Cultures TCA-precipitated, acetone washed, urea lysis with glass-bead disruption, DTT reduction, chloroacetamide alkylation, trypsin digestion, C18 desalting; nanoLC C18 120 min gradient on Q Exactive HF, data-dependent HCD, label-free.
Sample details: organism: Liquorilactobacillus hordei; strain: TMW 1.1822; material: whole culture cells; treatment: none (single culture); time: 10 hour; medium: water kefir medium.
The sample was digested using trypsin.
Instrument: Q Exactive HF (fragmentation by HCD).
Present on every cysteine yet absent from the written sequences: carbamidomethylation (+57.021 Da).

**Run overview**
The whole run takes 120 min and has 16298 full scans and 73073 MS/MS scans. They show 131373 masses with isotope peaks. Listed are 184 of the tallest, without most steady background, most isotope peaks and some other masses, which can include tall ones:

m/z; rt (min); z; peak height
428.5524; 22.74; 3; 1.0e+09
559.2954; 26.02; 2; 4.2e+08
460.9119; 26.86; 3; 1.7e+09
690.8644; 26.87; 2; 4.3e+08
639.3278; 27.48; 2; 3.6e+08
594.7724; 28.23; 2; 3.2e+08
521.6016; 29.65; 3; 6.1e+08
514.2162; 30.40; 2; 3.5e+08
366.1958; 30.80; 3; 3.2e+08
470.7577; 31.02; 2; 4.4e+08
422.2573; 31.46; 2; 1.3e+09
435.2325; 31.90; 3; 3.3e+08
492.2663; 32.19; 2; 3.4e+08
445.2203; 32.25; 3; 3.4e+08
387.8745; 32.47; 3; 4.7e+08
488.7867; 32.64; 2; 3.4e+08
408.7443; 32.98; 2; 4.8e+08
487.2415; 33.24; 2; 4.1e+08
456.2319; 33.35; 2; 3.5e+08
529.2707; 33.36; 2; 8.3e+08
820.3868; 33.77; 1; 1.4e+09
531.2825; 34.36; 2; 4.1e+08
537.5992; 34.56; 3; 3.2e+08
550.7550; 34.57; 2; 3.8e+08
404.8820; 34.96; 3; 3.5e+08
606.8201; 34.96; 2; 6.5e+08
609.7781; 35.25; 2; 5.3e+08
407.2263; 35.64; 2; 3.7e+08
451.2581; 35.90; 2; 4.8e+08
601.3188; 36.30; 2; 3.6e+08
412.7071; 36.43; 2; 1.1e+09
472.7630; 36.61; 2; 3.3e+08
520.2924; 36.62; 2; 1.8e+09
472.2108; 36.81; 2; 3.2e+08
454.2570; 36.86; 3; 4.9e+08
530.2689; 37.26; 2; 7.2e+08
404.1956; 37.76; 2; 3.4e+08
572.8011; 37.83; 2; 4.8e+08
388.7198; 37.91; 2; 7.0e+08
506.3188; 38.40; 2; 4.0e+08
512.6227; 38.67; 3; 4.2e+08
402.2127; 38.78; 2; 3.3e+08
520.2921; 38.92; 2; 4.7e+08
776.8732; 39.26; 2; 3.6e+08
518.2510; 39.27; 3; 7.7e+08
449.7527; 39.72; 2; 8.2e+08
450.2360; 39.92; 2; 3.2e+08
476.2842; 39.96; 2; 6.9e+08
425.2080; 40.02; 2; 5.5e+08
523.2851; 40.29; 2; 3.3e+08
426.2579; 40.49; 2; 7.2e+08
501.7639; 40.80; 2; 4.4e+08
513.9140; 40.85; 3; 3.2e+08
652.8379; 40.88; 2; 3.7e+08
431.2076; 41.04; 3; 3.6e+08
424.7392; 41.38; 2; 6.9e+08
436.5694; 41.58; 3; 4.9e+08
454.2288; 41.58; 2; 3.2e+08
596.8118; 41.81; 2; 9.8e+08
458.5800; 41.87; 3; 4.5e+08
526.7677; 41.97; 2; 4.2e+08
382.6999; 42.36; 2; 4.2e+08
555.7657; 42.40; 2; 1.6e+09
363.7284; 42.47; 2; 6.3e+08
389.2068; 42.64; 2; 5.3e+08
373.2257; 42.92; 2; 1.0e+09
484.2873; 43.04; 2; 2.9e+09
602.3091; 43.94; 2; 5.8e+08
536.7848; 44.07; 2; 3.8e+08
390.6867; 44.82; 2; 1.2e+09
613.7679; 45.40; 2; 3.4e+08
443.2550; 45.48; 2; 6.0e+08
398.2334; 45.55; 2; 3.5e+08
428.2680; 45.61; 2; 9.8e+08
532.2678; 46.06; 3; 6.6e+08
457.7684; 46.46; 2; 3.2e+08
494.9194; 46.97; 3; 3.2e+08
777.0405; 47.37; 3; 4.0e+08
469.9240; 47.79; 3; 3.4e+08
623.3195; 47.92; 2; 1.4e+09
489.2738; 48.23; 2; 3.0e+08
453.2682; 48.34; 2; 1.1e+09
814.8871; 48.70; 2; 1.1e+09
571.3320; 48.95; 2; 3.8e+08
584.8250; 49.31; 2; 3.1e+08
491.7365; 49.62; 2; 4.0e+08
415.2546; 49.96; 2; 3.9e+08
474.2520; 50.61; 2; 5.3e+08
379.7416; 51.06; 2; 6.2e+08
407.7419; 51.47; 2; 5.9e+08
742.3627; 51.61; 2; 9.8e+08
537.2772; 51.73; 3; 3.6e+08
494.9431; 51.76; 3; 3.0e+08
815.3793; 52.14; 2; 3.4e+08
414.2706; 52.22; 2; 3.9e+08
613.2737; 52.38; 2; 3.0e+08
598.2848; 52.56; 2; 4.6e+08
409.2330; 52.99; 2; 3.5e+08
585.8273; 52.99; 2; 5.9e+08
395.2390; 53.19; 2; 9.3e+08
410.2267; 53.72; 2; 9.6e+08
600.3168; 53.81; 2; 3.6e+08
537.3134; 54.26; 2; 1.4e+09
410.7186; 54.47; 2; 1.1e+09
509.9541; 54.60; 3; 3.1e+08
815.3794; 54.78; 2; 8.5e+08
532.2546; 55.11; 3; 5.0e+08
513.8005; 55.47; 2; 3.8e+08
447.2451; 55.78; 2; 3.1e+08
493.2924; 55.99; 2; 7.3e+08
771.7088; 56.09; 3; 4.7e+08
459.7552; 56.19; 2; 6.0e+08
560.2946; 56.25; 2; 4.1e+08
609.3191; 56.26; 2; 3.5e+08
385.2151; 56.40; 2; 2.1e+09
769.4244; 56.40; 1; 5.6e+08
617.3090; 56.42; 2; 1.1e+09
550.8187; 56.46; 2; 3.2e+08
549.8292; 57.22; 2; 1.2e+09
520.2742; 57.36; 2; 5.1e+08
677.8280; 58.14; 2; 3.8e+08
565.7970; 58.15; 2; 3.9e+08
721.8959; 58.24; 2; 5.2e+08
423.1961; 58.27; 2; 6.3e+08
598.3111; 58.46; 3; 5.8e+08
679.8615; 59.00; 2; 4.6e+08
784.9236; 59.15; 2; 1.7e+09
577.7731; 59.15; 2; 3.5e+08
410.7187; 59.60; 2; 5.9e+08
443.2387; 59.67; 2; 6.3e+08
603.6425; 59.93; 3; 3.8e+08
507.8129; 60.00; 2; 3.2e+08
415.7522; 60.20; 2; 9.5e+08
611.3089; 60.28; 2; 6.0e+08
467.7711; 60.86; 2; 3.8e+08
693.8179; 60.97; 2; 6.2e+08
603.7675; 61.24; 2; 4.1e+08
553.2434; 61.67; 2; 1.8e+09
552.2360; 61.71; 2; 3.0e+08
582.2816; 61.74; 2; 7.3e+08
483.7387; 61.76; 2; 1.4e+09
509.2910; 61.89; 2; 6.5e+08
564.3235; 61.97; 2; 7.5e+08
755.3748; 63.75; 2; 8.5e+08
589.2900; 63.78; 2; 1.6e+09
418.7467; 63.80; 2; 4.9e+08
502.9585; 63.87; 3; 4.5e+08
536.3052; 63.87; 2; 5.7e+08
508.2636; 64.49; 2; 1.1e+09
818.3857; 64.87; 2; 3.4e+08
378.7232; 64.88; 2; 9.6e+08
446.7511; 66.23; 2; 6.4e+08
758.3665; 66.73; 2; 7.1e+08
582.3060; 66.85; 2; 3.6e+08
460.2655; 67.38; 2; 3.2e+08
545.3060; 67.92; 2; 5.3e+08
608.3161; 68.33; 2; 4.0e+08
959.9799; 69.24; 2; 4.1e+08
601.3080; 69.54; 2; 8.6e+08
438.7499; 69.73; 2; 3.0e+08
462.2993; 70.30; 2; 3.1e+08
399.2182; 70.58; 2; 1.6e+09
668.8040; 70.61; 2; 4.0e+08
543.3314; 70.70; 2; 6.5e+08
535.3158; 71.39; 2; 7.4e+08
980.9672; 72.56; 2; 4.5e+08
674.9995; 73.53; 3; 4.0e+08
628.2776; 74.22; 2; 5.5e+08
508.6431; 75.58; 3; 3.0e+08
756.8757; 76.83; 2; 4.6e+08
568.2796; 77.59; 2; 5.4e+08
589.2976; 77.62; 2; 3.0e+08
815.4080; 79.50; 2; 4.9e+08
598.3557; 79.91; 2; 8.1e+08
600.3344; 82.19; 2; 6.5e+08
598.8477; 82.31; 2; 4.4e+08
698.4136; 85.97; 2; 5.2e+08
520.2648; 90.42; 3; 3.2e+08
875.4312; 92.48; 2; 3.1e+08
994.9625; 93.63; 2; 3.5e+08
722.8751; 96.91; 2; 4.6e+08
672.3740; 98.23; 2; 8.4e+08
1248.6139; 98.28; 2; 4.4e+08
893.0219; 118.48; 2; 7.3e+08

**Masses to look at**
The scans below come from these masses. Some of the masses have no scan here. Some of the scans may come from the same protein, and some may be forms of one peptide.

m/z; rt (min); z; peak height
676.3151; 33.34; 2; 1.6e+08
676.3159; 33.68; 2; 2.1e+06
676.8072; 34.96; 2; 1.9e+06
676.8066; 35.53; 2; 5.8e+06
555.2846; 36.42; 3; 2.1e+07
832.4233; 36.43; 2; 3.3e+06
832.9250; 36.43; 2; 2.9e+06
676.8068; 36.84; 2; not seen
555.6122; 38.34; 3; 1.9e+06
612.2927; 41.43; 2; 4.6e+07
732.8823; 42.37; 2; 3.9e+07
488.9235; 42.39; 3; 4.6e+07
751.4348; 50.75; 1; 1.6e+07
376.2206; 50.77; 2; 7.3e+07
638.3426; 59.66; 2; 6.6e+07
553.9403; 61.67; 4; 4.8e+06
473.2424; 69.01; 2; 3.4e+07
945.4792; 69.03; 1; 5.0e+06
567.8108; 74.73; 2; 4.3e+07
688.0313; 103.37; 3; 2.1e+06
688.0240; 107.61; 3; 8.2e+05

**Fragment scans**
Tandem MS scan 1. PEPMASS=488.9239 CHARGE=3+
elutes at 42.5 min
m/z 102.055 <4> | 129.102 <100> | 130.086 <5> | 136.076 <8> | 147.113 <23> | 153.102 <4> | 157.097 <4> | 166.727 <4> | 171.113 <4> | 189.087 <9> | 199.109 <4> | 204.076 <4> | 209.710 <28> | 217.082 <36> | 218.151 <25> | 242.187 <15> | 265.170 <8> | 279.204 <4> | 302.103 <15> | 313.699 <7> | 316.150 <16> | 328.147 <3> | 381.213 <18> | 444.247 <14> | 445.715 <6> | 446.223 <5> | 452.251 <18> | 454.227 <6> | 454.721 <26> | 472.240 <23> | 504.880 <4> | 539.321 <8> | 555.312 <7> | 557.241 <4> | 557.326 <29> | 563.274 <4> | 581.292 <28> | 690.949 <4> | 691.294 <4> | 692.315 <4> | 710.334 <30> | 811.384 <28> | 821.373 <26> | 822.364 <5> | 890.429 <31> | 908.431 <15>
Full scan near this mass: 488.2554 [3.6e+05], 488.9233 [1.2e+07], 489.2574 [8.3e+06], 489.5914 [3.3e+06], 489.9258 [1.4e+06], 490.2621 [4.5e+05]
Fragment matches:
- 102.055: imm E
- 129.102: y1-H2O+
- 130.086: y1-NH3+
- 136.076: imm Y
- 147.113: y1+
- 171.113: internal PT-CO
- 189.087: internal SE-CO
- 199.109: internal PT
- 217.082: internal SE
- 218.151: y2+
- 242.187: b2+
- 316.150: internal SEV
- 328.147: internal PTE
- 381.213: y3+
- 444.247: internal KSEV
- 445.715: y8-H2O++
- 452.251: y4+
- 454.721: y8++
- 539.321: b5-H2O+
- 557.326: b5+
- 581.292: y5+
- 691.294: internal PTEEAY
- 710.334: y6+
- 811.384: y7+
- 890.429: y8-H2O+
- 908.431: y8+
Rank 1: LKSEVPTEEAYAK - very strong, 99%

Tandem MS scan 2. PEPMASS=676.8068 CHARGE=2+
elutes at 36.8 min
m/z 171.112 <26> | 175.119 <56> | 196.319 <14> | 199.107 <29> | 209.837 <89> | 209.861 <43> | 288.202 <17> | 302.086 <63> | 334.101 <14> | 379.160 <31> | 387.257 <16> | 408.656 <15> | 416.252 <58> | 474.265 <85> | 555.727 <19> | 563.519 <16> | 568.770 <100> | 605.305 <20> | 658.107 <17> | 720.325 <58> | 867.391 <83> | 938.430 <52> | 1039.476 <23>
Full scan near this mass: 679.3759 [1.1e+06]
Fragment matches:
- 171.112: internal PT-CO
- 175.119: y1+
- 199.107: internal PT
- 568.770: y10++
- 720.325: y6+
- 867.391: y7+
- 938.430: y8+
- 1039.476: y9+
Rank 1: ESPTAFN(+0.98)NQSTR - strong, 90%; ESPTAFNN(+0.98)QSTR - very weak, 10%
The doubt is over which residue is modified.

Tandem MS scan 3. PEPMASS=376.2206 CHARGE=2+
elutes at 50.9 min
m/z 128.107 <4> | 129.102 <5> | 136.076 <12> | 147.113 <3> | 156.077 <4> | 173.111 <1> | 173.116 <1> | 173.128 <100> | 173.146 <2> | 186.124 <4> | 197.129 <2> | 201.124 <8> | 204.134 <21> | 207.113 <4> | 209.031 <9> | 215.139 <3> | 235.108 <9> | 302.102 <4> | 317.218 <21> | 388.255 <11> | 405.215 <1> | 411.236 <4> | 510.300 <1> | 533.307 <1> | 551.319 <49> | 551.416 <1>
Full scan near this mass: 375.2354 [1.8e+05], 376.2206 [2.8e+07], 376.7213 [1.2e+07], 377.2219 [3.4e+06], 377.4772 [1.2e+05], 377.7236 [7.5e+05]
Fragment matches:
- 129.102: y1-H2O+
- 136.076: imm Y
- 147.113: y1+
- 173.128: a2+
- 186.124: y2-H2O+
- 201.124: b2+
- 204.134: y2+
- 207.113: internal YA-CO
- 235.108: internal YA
- 317.218: y3+
- 388.255: y4+
- 405.215: internal YALG
- 551.319: y5+
Rank 1: SIYALGK - very strong, 99%

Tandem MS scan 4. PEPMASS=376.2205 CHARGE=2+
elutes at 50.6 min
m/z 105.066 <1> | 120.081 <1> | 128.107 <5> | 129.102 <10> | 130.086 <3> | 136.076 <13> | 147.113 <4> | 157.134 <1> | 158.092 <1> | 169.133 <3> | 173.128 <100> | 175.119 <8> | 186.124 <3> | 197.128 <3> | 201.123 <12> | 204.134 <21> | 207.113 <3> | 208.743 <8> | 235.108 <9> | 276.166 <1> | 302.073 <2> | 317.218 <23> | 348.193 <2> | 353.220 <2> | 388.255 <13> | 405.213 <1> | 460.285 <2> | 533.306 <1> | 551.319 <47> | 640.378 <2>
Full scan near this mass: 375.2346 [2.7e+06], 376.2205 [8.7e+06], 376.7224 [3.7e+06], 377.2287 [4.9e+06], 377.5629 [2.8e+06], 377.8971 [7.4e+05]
Same precursor as scan 3 and at about the same time. Shared peaks include that scan's b2+, y1+, y2+, y3+, y4+ and y5+.
Fragment matches:
- 129.102: y1-H2O+
- 130.086: y1-NH3+
- 136.076: imm Y
- 147.113: y1+
- 173.128: a2+
- 186.124: y2-H2O+
- 201.123: b2+
- 204.134: y2+
- 207.113: internal YA-CO
- 235.108: internal YA
- 276.166: y5++
- 317.218: y3+
- 348.193: internal IYA
- 388.255: y4+
- 405.213: internal YALG
- 551.319: y5+
Rank 1: SIYALGK - very strong, 99%

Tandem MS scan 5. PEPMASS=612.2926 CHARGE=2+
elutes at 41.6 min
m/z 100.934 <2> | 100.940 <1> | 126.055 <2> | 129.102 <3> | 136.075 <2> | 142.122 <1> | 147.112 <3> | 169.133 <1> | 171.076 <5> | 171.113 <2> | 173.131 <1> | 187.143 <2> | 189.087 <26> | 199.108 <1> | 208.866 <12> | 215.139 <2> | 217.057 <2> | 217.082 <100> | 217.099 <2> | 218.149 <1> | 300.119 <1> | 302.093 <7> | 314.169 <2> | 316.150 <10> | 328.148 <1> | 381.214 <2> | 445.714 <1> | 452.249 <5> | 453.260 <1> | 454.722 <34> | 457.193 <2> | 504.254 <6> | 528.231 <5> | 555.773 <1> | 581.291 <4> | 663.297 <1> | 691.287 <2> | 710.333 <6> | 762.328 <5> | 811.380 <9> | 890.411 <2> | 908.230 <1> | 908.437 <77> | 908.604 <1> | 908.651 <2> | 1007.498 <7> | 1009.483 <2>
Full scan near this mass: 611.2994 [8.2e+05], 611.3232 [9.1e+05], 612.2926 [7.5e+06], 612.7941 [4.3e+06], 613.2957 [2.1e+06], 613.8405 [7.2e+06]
Compared with scan 1, this peptide measures about 241.18 Da lighter. The peaks in common include scan 1's y2+, y3+, y4+, y5+, y6+, y7+, y8+ and y8++. Moved by the same mass: that scan's b5+ to 316.150 (b3+ here).
Fragment matches:
- 129.102: y1-H2O+
- 136.075: imm Y
- 147.112: y1+
- 171.113: internal PT-CO
- 189.087: a2+
- 199.108: internal PT
- 217.082: b2+
- 218.149: y2+
- 316.150: b3+
- 328.148: internal PTE
- 381.214: y3+
- 445.714: y8-H2O++
- 452.249: y4+
- 454.722: y8++
- 457.193: internal PTEE
- 504.254: y9++
- 528.231: internal PTEEA
- 581.291: y5+
- 691.287: internal PTEEAY
- 710.333: y6+
- 811.380: y7+
- 890.411: y8-H2O+
- 908.437: y8+
- 1007.498: y9+
Rank 1: SEVPTEEAYAK - very strong, 99%

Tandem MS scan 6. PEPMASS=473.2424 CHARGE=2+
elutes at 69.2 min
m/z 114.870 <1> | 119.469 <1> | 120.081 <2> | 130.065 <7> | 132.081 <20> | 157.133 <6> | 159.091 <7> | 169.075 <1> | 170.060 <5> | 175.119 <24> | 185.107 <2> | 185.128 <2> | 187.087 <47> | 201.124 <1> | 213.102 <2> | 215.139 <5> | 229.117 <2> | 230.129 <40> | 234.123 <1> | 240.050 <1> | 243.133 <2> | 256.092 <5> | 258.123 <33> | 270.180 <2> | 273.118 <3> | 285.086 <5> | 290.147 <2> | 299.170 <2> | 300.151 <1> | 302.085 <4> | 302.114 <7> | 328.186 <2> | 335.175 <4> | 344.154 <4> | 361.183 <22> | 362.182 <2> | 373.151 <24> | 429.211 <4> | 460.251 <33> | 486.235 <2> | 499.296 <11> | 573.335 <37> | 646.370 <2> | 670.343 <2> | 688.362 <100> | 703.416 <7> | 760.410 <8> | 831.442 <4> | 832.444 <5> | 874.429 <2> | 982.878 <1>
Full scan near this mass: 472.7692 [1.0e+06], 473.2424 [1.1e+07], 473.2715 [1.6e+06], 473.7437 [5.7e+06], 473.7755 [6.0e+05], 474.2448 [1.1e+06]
Fragment matches:
- 159.091: imm W
- 175.119: y1+
- 201.124: internal DL-CO
- 229.117: internal DL
- 230.129: a2+
- 258.123: b2+
- 273.118: y2-NH3+
- 290.147: y2+
- 302.114: internal WD
- 328.186: internal DLV
- 344.154: y3-NH3+
- 361.183: y3+
- 373.151: b3+
- 429.211: y7-NH3++
- 460.251: y4+
- 486.235: b4+
- 573.335: y5+
- 688.362: y6+
Rank 1: AWDLVADR - very strong, 99%

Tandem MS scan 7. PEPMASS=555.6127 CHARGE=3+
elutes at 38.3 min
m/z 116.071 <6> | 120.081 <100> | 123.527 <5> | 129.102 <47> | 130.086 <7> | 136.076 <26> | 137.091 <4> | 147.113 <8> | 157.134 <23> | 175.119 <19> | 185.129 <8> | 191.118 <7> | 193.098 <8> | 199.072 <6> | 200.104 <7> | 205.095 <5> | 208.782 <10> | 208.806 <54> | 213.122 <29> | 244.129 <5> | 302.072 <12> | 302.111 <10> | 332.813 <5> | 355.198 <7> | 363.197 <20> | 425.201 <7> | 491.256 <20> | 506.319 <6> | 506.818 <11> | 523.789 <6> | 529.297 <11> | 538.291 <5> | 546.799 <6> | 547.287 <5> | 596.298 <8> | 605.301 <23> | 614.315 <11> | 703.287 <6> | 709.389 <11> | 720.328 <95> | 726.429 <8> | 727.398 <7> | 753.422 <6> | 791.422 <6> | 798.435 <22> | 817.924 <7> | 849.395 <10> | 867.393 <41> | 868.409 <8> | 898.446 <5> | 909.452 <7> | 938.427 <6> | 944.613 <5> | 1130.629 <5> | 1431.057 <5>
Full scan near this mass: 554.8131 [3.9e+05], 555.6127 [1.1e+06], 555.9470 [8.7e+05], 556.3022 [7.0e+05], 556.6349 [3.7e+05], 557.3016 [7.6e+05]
Against scan 2, this peptide measures about 312.22 Da heavier. The peaks in common include scan 2's y1+, y6+, y7+ and y8+.
Fragment matches:
- 120.081: imm F
- 157.134: a2+
- 175.119: y1+
- 185.129: b2+
- 213.122: b4-NH3++
- 355.198: b7-H2O++
- 363.197: y3+
- 425.201: y7-H2O++
- 491.256: y4+
- 529.297: b5+
- 605.301: y5+
- 709.389: b7-H2O+
- 720.328: y6+
- 727.398: b7+
- 798.435: b8+
- 849.395: y7-H2O+
- 867.393: y7+
- 938.427: y8+
Rank 1: AIKESPTAFN(+0.98)NQSTR - very strong, 98%

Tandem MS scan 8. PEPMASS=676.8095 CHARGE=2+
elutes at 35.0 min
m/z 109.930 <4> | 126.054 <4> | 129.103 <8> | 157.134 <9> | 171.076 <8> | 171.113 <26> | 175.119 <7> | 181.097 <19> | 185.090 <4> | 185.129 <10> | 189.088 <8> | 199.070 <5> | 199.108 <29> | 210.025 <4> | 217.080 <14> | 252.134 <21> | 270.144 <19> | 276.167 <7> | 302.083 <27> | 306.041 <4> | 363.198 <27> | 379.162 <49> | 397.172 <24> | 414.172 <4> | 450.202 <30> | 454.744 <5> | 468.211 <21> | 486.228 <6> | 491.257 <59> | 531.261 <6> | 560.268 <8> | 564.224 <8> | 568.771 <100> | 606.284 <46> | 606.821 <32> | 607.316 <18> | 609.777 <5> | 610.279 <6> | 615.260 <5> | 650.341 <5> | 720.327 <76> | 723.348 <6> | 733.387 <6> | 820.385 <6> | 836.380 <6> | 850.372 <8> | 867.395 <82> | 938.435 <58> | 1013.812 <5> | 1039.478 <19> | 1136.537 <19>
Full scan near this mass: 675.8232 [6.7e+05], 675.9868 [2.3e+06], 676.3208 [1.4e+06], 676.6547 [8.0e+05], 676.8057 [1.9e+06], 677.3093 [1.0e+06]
Same precursor as scan 2, but 2 min earlier. A modification may sit on another residue here, which would move the fragments between the two sites. The peaks in common include that scan's y1+, y6+, y7+, y8+, y9+ and y10++.
Fragment matches:
- 171.113: internal PT-CO
- 175.119: y1+
- 181.097: internal PT-H2O
- 185.090: internal SP
- 189.088: a2+
- 199.070: b2-H2O+
- 199.108: internal PT
- 217.080: b2+
- 252.134: internal PTA-H2O
- 270.144: internal PTA
- 276.167: y2+
- 363.198: y3+
- 397.172: b4-H2O+
- 468.211: b5-H2O+
- 491.257: y4+
- 568.771: y10++
- 606.284: y5+
- 720.327: y6+
- 850.372: y7-NH3+
- 867.395: y7+
- 938.435: y8+
- 1039.478: y9+
- 1136.537: y10+
Rank 1: ESPTAFNN(+0.98)QSTR - very strong, 99%

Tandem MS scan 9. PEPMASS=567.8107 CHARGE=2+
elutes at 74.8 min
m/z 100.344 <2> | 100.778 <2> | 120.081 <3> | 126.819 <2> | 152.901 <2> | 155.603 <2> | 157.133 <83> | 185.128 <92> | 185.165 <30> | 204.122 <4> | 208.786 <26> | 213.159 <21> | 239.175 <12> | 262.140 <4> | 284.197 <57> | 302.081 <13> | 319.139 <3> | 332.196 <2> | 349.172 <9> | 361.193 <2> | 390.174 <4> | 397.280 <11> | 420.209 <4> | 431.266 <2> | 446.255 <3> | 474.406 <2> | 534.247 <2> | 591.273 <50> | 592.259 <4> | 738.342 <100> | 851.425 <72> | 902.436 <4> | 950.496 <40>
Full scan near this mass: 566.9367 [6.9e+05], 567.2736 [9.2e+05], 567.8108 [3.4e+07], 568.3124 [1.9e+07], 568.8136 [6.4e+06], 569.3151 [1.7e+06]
Fragment matches:
- 120.081: imm F
- 157.133: a2+
- 185.128: b2+
- 185.165: internal IV-CO
- 213.159: internal IV
- 262.140: y2+
- 284.197: b3+
- 319.139: internal FGN
- 349.172: y3+
- 390.174: internal FGNA
- 397.280: b4+
- 420.209: y4+
- 534.247: y5+
- 591.273: y6+
- 738.342: y7+
- 851.425: y8+
- 950.496: y9+
Rank 1: AIVLFGNASDK - very strong, 99%

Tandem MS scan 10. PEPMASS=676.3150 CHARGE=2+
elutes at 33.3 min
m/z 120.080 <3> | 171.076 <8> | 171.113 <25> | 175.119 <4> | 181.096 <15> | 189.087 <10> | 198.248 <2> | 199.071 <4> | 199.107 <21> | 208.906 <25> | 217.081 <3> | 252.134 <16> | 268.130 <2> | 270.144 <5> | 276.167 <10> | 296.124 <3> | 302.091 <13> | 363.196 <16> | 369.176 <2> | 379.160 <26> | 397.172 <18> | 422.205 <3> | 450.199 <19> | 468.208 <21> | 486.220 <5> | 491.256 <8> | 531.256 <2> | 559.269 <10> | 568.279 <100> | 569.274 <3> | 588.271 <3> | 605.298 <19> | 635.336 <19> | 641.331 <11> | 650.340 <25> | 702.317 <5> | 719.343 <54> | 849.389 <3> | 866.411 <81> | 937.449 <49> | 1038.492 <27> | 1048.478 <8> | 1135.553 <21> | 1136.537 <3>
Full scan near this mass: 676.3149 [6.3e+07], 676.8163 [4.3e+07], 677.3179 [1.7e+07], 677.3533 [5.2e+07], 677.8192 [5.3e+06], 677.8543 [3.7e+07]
Compared with scan 2, the neutral mass is about 0.98 Da lighter. The peaks in common include that scan's y1+. Shifted by that mass, divided by the ion's charge: scan 2's y6+ to 719.343, y7+ to 866.411, y8+ to 937.449, y9+ to 1038.492, y10++ to 568.279.
Fragment matches:
- 120.080: imm F
- 171.113: internal PT-CO
- 175.119: y1+
- 181.096: internal PT-H2O
- 189.087: a2+
- 199.071: b2-H2O+
- 199.107: internal PT
- 217.081: b2+
- 252.134: internal PTA-H2O
- 270.144: internal PTA
- 276.167: y2+
- 296.124: b3-H2O+
- 363.196: y3+
- 397.172: b4-H2O+
- 468.208: b5-H2O+
- 486.220: b5+
- 491.256: y4+
- 531.256: internal PTAFN
- 559.269: y10-H2O++
- 568.279: y10++
- 588.271: y5-NH3+
- 605.298: y5+
- 702.317: y6-NH3+
- 719.343: y6+
- 849.389: y7-NH3+
- 866.411: y7+
- 937.449: y8+
- 1038.492: y9+
- 1135.553: y10+
Rank 1: ESPTAFNNQSTR - very strong, 99%

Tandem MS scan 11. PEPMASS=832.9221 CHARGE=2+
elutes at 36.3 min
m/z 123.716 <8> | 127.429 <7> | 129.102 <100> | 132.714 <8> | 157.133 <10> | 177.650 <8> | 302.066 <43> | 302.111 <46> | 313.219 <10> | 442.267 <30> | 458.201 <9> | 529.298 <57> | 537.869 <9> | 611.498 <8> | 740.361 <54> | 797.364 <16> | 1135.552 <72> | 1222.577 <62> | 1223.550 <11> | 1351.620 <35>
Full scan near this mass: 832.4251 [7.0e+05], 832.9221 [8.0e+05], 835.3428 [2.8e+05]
Fragment matches:
- 157.133: a2+
- 313.219: b3+
- 442.267: b4+
- 529.298: b5+
- 740.361: y13++
- 1135.552: y10+
- 1222.577: y11+
- 1351.620: y12+
Rank 1: AIKESPTAFNNQSTR via the M+1 peak - strong, 90%

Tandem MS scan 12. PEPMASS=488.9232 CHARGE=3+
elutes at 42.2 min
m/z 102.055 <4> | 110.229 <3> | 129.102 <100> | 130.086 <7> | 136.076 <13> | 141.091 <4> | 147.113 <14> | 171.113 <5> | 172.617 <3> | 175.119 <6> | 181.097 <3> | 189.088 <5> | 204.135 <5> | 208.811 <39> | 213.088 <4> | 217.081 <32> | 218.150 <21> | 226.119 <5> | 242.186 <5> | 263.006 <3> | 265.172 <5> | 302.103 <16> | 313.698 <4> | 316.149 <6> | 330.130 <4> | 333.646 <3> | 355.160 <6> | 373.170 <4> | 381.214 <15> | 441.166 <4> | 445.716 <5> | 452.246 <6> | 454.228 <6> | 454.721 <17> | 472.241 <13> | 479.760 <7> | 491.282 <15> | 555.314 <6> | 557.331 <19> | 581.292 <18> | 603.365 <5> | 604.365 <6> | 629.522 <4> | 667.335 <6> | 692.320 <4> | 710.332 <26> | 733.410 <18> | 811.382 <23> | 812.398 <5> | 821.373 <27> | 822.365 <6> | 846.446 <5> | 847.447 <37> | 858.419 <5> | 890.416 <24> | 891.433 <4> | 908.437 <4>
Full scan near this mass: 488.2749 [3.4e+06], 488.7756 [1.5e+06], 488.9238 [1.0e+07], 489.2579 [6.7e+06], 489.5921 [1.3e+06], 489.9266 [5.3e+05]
The same precursor as scan 1 and at about the same time. The peaks in common include scan 1's y2+, y3+, y4+, y5+, y6+, y7+, y8+ and y8++.
Fragment matches:
- 102.055: imm E
- 129.102: y1-H2O+
- 130.086: y1-NH3+
- 136.076: imm Y
- 147.113: y1+
- 218.150: y2+
- 242.186: b2+
- 316.149: internal SEV
- 330.130: internal EEA
- 381.214: y3+
- 445.716: y8-H2O++
- 452.246: y4+
- 454.721: y8++
- 557.331: b5+
- 581.292: y5+
- 667.335: y12-H2O++
- 692.320: y6-H2O+
- 710.332: y6+
- 811.382: y7+
- 890.416: y8-H2O+
- 908.437: y8+
Rank 1: LKSEVPTEEAYAK - very strong, 99%

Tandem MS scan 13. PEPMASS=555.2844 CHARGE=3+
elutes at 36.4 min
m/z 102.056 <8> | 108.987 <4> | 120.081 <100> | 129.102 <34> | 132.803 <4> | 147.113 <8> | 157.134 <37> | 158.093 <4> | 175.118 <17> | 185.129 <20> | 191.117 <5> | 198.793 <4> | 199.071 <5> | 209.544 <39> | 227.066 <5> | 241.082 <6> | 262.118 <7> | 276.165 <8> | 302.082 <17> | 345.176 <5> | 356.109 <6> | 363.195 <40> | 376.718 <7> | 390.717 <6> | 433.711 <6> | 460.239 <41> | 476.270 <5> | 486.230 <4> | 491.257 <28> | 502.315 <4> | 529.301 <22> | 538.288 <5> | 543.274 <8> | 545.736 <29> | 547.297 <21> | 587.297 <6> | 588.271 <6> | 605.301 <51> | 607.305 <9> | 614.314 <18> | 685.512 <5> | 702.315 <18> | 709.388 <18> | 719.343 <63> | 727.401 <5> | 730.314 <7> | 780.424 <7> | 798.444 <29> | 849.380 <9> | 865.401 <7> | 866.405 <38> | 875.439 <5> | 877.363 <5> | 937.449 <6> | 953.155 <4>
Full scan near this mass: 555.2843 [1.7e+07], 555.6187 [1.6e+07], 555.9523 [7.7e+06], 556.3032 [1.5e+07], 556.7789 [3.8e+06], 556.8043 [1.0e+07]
Against scan 7, the neutral mass is about 0.98 Da lighter. Recurring here: scan 7's b2+, b5+, b7+, b8+, y1+, y3+, y4+ and y5+. Shifted by that mass: scan 7's y6+ to 719.343, y7+ to 866.405, y8+ to 937.449.
Fragment matches:
- 102.056: imm E
- 120.081: imm F
- 157.134: a2+
- 158.093: y1-NH3+
- 175.118: y1+
- 185.129: b2+
- 262.118: internal FN
- 276.165: y2+
- 345.176: internal KES
- 363.195: y3+
- 390.717: b8-H2O++
- 433.711: y7++
- 491.257: y4+
- 529.301: b5+
- 587.297: b11++
- 588.271: y5-NH3+
- 605.301: y5+
- 702.315: y6-NH3+
- 709.388: b7-H2O+
- 719.343: y6+
- 727.401: b7+
- 780.424: b8-H2O+
- 798.444: b8+
- 849.380: y7-NH3+
- 866.405: y7+
- 937.449: y8+
Rank 1: AIKESPTAFNNQSTR - very strong, 99%

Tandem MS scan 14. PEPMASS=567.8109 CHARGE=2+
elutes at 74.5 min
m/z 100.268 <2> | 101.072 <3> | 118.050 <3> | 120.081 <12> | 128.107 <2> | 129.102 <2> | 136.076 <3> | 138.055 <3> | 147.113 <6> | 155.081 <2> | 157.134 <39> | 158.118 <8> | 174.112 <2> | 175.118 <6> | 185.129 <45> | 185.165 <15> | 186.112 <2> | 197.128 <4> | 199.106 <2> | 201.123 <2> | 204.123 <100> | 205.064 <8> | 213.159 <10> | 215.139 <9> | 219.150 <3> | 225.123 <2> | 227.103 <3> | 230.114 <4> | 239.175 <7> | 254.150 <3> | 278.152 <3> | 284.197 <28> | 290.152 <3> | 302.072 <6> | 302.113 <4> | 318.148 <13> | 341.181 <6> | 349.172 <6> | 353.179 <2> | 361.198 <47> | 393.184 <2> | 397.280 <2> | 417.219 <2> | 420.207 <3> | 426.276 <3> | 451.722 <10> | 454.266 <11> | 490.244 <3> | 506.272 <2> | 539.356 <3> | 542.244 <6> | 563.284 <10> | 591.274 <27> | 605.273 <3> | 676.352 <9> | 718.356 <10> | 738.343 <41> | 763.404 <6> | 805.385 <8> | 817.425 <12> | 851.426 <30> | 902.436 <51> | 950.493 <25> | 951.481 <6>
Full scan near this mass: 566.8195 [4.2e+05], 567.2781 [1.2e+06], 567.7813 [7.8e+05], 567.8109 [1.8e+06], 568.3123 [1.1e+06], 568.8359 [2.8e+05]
The same precursor as scan 9 and at about the same time. Recurring here: scan 9's b3+, b4+, y3+, y4+, y6+, y7+, y8+ and y9+.
Fragment matches:
- 120.081: imm F
- 129.102: y1-H2O+
- 147.113: y1+
- 157.134: a2+
- 185.129: b2+
- 284.197: b3+
- 349.172: y3+
- 397.280: b4+
- 420.207: y4+
- 591.274: y6+
- 738.343: y7+
- 851.426: y8+
- 950.493: y9+
Rank 1: AIVLFGNASDK - very strong, 99%

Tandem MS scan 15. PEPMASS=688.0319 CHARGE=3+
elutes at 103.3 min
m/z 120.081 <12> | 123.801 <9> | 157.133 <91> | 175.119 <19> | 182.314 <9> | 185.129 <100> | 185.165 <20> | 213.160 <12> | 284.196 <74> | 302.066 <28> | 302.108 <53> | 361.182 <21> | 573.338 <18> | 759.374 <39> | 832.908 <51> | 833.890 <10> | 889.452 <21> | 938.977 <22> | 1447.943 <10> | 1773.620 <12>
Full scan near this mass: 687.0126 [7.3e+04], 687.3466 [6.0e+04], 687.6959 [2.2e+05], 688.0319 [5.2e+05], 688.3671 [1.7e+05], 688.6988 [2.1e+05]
Fragment matches:
- 120.081: imm F
- 157.133: a2+
- 175.119: y1+
- 185.129: b2+
- 185.165: internal IV-CO
- 213.160: internal IV
- 284.196: b3+
- 361.182: y3+
- 573.338: y5+
- 759.374: y14++
- 832.908: y15++
- 889.452: y16++
- 938.977: y17++
Rank 1: AIVLFGNASDKAWDLVADR via the M+1 peak - strong, 90%

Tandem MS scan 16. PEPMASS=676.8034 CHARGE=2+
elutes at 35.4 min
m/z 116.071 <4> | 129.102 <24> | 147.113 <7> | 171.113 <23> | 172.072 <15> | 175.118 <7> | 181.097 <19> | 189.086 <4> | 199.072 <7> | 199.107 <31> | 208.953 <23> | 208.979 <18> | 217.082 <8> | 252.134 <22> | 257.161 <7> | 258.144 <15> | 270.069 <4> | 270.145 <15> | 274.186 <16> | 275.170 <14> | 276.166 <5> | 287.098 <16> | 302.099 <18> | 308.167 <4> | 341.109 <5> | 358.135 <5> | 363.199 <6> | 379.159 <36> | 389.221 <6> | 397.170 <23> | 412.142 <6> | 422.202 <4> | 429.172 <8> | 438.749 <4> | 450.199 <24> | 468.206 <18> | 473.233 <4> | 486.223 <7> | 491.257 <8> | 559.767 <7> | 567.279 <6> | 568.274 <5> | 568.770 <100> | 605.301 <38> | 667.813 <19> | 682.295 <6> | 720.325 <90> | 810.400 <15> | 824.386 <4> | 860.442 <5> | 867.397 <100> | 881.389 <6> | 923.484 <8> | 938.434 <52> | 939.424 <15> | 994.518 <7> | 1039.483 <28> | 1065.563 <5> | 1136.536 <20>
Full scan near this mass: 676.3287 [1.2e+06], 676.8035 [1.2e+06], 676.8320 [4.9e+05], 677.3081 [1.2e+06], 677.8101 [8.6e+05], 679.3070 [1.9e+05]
The same precursor as scan 2. The peaks in common include that scan's y1+, y6+, y7+, y8+, y9+ and y10++.
Fragment matches:
- 171.113: internal PT-CO
- 175.118: y1+
- 181.097: internal PT-H2O
- 189.086: a2+
- 199.072: b2-H2O+
- 199.107: internal PT
- 217.082: b2+
- 252.134: internal PTA-H2O
- 270.145: internal PTA
- 276.166: y2+
- 358.135: internal N(+0.98)NQ
- 363.199: y3+
- 397.170: b4-H2O+
- 468.206: b5-H2O+
- 486.223: b5+
- 491.257: y4+
- 559.767: y10-H2O++
- 568.770: y10++
- 605.301: y5+
- 720.325: y6+
- 867.397: y7+
- 938.434: y8+
- 1039.483: y9+
- 1136.536: y10+
Rank 1: ESPTAFN(+0.98)NQSTR - very strong, 98%

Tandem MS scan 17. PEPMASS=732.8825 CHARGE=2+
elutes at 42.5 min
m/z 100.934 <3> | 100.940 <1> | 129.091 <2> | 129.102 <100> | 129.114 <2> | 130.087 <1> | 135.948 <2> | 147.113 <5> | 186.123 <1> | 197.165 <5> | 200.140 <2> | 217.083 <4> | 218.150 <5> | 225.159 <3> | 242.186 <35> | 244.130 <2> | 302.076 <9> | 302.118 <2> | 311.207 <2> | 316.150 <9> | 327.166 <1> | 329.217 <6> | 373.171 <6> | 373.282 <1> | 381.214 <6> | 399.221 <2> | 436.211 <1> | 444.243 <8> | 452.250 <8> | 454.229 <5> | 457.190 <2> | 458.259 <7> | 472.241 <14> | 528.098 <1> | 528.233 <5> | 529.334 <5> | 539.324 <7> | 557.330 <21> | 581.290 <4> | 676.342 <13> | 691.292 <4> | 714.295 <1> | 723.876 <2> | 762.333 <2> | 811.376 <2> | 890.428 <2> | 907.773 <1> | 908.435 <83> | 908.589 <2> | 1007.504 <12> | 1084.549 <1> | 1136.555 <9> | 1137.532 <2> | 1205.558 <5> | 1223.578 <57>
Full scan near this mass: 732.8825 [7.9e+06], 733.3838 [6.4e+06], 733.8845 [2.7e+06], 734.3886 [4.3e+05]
Same neutral mass as scan 1, at another charge and at about the same time. Recurring here: that scan's b5+, y1+, y2+, y3+, y4+, y5+, y7+ and y8+.
Fragment matches:
- 129.102: y1-H2O+
- 130.087: y1-NH3+
- 147.113: y1+
- 200.140: y2-H2O+
- 217.083: internal SE
- 218.150: y2+
- 225.159: b2-NH3+
- 242.186: b2+
- 311.207: b3-H2O+
- 316.150: internal SEV
- 329.217: b3+
- 381.214: y3+
- 444.243: internal KSEV
- 452.250: y4+
- 457.190: internal PTEE
- 458.259: b4+
- 528.233: internal PTEEA
- 529.334: a5+
- 539.324: b5-H2O+
- 557.330: b5+
- 581.290: y5+
- 676.342: y12++
- 691.292: internal PTEEAY
- 723.876: precursor-H2O++
- 811.376: y7+
- 890.428: y8-H2O+
- 908.435: y8+
- 1007.504: y9+
- 1084.549: b10+
- 1136.555: y10+
- 1205.558: y11-H2O+
- 1223.578: y11+
Rank 1: LKSEVPTEEAYAK - very strong, 99%

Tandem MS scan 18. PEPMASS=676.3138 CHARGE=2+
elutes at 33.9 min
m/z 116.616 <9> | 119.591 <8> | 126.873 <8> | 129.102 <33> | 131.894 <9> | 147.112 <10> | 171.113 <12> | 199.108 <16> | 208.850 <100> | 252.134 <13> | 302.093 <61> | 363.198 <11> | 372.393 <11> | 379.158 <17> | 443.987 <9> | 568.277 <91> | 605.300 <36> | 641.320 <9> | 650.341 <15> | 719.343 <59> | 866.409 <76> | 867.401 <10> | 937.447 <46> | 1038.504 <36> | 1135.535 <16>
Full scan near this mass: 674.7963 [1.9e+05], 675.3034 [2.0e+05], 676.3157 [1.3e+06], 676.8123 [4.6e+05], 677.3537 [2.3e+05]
Same precursor as scan 10. The peaks in common include scan 10's y3+, y5+, y6+, y7+, y8+, y9+ and y10++.
Fragment matches:
- 171.113: internal PT-CO
- 199.108: internal PT
- 363.198: y3+
- 568.277: y10++
- 605.300: y5+
- 719.343: y6+
- 866.409: y7+
- 937.447: y8+
- 1038.504: y9+
Rank 1: ESPTAFNNQSTR - very strong, 99%

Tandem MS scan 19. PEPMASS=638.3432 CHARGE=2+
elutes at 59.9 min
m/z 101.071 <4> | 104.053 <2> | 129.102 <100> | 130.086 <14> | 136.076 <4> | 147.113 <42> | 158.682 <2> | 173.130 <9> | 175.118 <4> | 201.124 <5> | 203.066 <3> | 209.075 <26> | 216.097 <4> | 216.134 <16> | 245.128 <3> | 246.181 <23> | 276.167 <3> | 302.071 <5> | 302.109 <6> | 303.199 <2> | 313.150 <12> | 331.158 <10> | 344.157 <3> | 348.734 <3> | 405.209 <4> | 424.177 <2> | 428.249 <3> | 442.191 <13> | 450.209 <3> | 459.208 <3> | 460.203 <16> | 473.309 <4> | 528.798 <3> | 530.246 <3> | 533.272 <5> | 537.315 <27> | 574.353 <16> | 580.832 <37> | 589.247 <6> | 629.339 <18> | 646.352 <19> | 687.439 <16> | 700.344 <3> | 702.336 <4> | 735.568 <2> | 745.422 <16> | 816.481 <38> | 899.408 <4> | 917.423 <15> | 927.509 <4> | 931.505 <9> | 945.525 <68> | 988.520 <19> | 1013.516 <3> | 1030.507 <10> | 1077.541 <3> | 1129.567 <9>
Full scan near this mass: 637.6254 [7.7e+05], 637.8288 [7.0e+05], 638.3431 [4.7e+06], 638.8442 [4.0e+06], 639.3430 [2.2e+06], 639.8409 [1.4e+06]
Fragment matches:
- 129.102: y1-H2O+
- 130.086: y1-NH3+
- 147.113: y1+
- 203.066: b2+
- 216.097: internal TN
- 216.134: internal SK
- 246.181: y2+
- 313.150: b3-H2O+
- 331.158: b3+
- 428.249: internal TNLV
- 442.191: b4-H2O+
- 450.209: b8-H2O++
- 459.208: b8++
- 460.203: b4+
- 473.309: y4+
- 528.798: y9-NH3++
- 537.315: y9++
- 574.353: y5+
- 580.832: y10++
- 589.247: b5+
- 629.339: precursor-H2O++
- 687.439: y6+
- 702.336: b6+
- 816.481: y7+
- 899.408: b8-H2O+
- 917.423: b8+
- 927.509: y8-H2O+
- 945.525: y8+
- 1030.507: b9+
- 1129.567: b10+
Rank 1: DSKEEITNLVK - very strong, 99%

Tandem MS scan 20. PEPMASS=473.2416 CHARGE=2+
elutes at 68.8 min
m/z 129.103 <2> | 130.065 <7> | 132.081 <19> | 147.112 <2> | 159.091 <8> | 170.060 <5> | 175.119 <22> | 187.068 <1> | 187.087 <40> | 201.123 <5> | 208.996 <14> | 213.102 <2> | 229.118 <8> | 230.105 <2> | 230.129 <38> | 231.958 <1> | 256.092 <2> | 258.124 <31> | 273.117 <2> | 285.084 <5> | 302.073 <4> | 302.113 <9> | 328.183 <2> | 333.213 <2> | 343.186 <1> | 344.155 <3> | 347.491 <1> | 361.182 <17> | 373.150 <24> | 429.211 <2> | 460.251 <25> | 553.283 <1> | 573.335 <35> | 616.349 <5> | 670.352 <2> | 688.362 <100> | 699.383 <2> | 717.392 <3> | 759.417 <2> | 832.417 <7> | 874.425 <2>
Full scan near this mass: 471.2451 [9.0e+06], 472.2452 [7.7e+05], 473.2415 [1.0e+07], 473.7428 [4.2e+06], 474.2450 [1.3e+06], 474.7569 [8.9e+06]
Same precursor as scan 6 and at about the same time. Recurring here: scan 6's b2+, b3+, y1+, y3+, y4+, y5+ and y6+.
Fragment matches:
- 159.091: imm W
- 175.119: y1+
- 201.123: internal DL-CO
- 229.118: internal DL
- 230.129: a2+
- 258.124: b2+
- 273.117: y2-NH3+
- 302.113: internal WD
- 344.155: y3-NH3+
- 361.182: y3+
- 373.150: b3+
- 429.211: y7-NH3++
- 460.251: y4+
- 573.335: y5+
- 670.352: y6-H2O+
- 688.362: y6+
Rank 1: AWDLVADR - very strong, 99%

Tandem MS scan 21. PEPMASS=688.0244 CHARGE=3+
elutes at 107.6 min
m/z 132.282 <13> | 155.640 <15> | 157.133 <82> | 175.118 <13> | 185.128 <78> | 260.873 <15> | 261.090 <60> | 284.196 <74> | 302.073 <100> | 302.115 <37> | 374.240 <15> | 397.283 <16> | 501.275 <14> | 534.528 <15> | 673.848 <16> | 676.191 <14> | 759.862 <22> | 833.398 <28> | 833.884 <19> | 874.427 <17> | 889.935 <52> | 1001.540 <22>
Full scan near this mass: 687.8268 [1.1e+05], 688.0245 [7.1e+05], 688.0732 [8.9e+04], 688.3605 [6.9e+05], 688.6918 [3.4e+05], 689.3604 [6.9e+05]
Relative to scan 14, the neutral mass is about 927.44 Da heavier. Recurring here: scan 14's b2+, b3+ and b4+.
Fragment matches:
- 157.133: a2+
- 175.118: y1+
- 185.128: b2+
- 284.196: b3+
- 302.115: internal WD
- 397.283: b4+
- 673.848: y12++
- 759.862: y14++
- 833.398: y15++
- 874.427: y7+
- 889.935: y16++
Rank 1: AIVLFGN(+0.98)ASDKAWDLVADR - strong, 85%

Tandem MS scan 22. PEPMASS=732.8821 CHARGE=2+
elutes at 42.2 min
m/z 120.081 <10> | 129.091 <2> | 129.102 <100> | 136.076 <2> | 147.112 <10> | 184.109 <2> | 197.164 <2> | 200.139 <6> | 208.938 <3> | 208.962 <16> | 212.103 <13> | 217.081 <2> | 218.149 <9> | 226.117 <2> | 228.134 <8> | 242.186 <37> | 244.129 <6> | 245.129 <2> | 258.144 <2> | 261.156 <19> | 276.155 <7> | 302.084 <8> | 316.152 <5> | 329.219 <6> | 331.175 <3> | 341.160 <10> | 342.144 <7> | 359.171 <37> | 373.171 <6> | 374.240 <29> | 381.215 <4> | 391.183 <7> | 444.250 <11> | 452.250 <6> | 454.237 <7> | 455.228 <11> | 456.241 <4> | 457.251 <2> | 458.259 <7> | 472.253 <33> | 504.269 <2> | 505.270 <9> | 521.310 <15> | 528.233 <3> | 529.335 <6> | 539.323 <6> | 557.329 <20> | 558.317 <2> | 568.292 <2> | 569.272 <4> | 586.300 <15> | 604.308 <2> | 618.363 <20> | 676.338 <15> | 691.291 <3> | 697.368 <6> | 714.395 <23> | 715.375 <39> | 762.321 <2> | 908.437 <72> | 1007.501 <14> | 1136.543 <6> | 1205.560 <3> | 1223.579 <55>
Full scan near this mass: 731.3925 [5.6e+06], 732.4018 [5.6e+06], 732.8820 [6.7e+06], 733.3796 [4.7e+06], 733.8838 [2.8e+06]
Same neutral mass as scan 1, at another charge and at about the same time. The peaks in common include scan 1's b2+, b5+, y1+, y2+, y3+, y4+ and y8+.
Fragment matches:
- 129.102: y1-H2O+
- 136.076: imm Y
- 147.112: y1+
- 200.139: y2-H2O+
- 218.149: y2+
- 242.186: b2+
- 316.152: internal SEV
- 329.219: b3+
- 381.215: y3+
- 452.250: y4+
- 458.259: b4+
- 528.233: internal PTEEA
- 529.335: a5+
- 539.323: b5-H2O+
- 557.329: b5+
- 676.338: y12++
- 691.291: internal PTEEAY
- 908.437: y8+
- 1007.501: y9+
- 1136.543: y10+
- 1205.560: y11-H2O+
- 1223.579: y11+
Rank 1: LKSEVPTEEAYAK - very strong, 99%

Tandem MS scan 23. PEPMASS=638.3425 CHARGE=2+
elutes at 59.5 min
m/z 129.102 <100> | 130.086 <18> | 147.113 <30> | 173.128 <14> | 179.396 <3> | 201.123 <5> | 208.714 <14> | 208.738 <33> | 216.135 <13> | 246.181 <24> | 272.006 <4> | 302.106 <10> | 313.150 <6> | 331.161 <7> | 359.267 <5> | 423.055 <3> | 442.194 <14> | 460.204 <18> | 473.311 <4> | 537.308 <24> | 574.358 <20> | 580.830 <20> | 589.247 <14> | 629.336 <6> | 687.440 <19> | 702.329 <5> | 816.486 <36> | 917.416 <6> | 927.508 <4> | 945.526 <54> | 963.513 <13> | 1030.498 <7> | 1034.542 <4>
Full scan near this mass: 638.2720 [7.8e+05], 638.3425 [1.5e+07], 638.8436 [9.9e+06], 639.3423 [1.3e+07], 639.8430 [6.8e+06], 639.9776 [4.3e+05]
Same precursor as scan 19 and at about the same time. Shared peaks include that scan's y2+, y4+, y5+, y6+, y7+, y8+, y9++ and y10++.
Fragment matches:
- 129.102: y1-H2O+
- 130.086: y1-NH3+
- 147.113: y1+
- 216.135: internal SK
- 246.181: y2+
- 313.150: b3-H2O+
- 331.161: b3+
- 359.267: y3+
- 442.194: b4-H2O+
- 460.204: b4+
- 473.311: y4+
- 537.308: y9++
- 574.358: y5+
- 580.830: y10++
- 589.247: b5+
- 629.336: precursor-H2O++
- 687.440: y6+
- 702.329: b6+
- 816.486: y7+
- 917.416: b8+
- 927.508: y8-H2O+
- 945.526: y8+
- 1030.498: b9+
Rank 1: DSKEEITNLVK - very strong, 99%

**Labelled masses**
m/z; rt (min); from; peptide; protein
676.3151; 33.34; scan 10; ESPTAFNNQSTR; Nitroreductase (A0A3Q8CAT6)
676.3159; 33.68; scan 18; ESPTAFNNQSTR; Nitroreductase (A0A3Q8CAT6)
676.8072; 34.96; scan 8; ESPTAFNN(+0.98)QSTR; Nitroreductase (A0A3Q8CAT6)
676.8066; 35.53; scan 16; ESPTAFN(+0.98)NQSTR; Nitroreductase (A0A3Q8CAT6)
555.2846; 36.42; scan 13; AIKESPTAFNNQSTR; Nitroreductase (A0A3Q8CAT6)
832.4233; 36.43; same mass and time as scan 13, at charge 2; AIKESPTAFNNQSTR; Nitroreductase (A0A3Q8CAT6)
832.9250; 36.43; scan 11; AIKESPTAFNNQSTR via the M+1 peak; Nitroreductase (A0A3Q8CAT6)
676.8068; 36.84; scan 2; ESPTAFN(+0.98)NQSTR (site uncertain); Nitroreductase (A0A3Q8CAT6)
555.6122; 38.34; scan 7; AIKESPTAFN(+0.98)NQSTR; Nitroreductase (A0A3Q8CAT6)
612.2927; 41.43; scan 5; SEVPTEEAYAK; Nitroreductase (A0A3Q8CAT6)
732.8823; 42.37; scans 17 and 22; LKSEVPTEEAYAK; Nitroreductase (A0A3Q8CAT6)
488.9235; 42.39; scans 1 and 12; LKSEVPTEEAYAK; Nitroreductase (A0A3Q8CAT6)
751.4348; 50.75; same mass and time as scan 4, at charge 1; SIYALGK; Nitroreductase (A0A3Q8CAT6)
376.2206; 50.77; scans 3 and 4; SIYALGK; Nitroreductase (A0A3Q8CAT6)
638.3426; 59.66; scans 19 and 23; DSKEEITNLVK; Nitroreductase (A0A3Q8CAT6)
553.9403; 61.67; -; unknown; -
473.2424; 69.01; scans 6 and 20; AWDLVADR; Nitroreductase (A0A3Q8CAT6)
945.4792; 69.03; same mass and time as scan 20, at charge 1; AWDLVADR; Nitroreductase (A0A3Q8CAT6)
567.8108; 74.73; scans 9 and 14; AIVLFGNASDK; Nitroreductase (A0A3Q8CAT6)
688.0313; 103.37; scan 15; AIVLFGNASDKAWDLVADR via the M+1 peak; Nitroreductase (A0A3Q8CAT6)
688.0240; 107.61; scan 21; AIVLFGN(+0.98)ASDKAWDLVADR; Nitroreductase (A0A3Q8CAT6)

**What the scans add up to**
- Scans 1, 2, 3, 4, 5, 6, 7, 8, 9, 10, 11, 12, 13, 14, 15, 16, 17, 18, 19, 20, 21, 22 and 23: 9 peptides of Nitroreductase (BSQ49_00535, A0A3Q8CAT6, Liquorilactobacillus hordei). These scans cover residues 14-20, 24-34 and 36-82 of its 201 residues.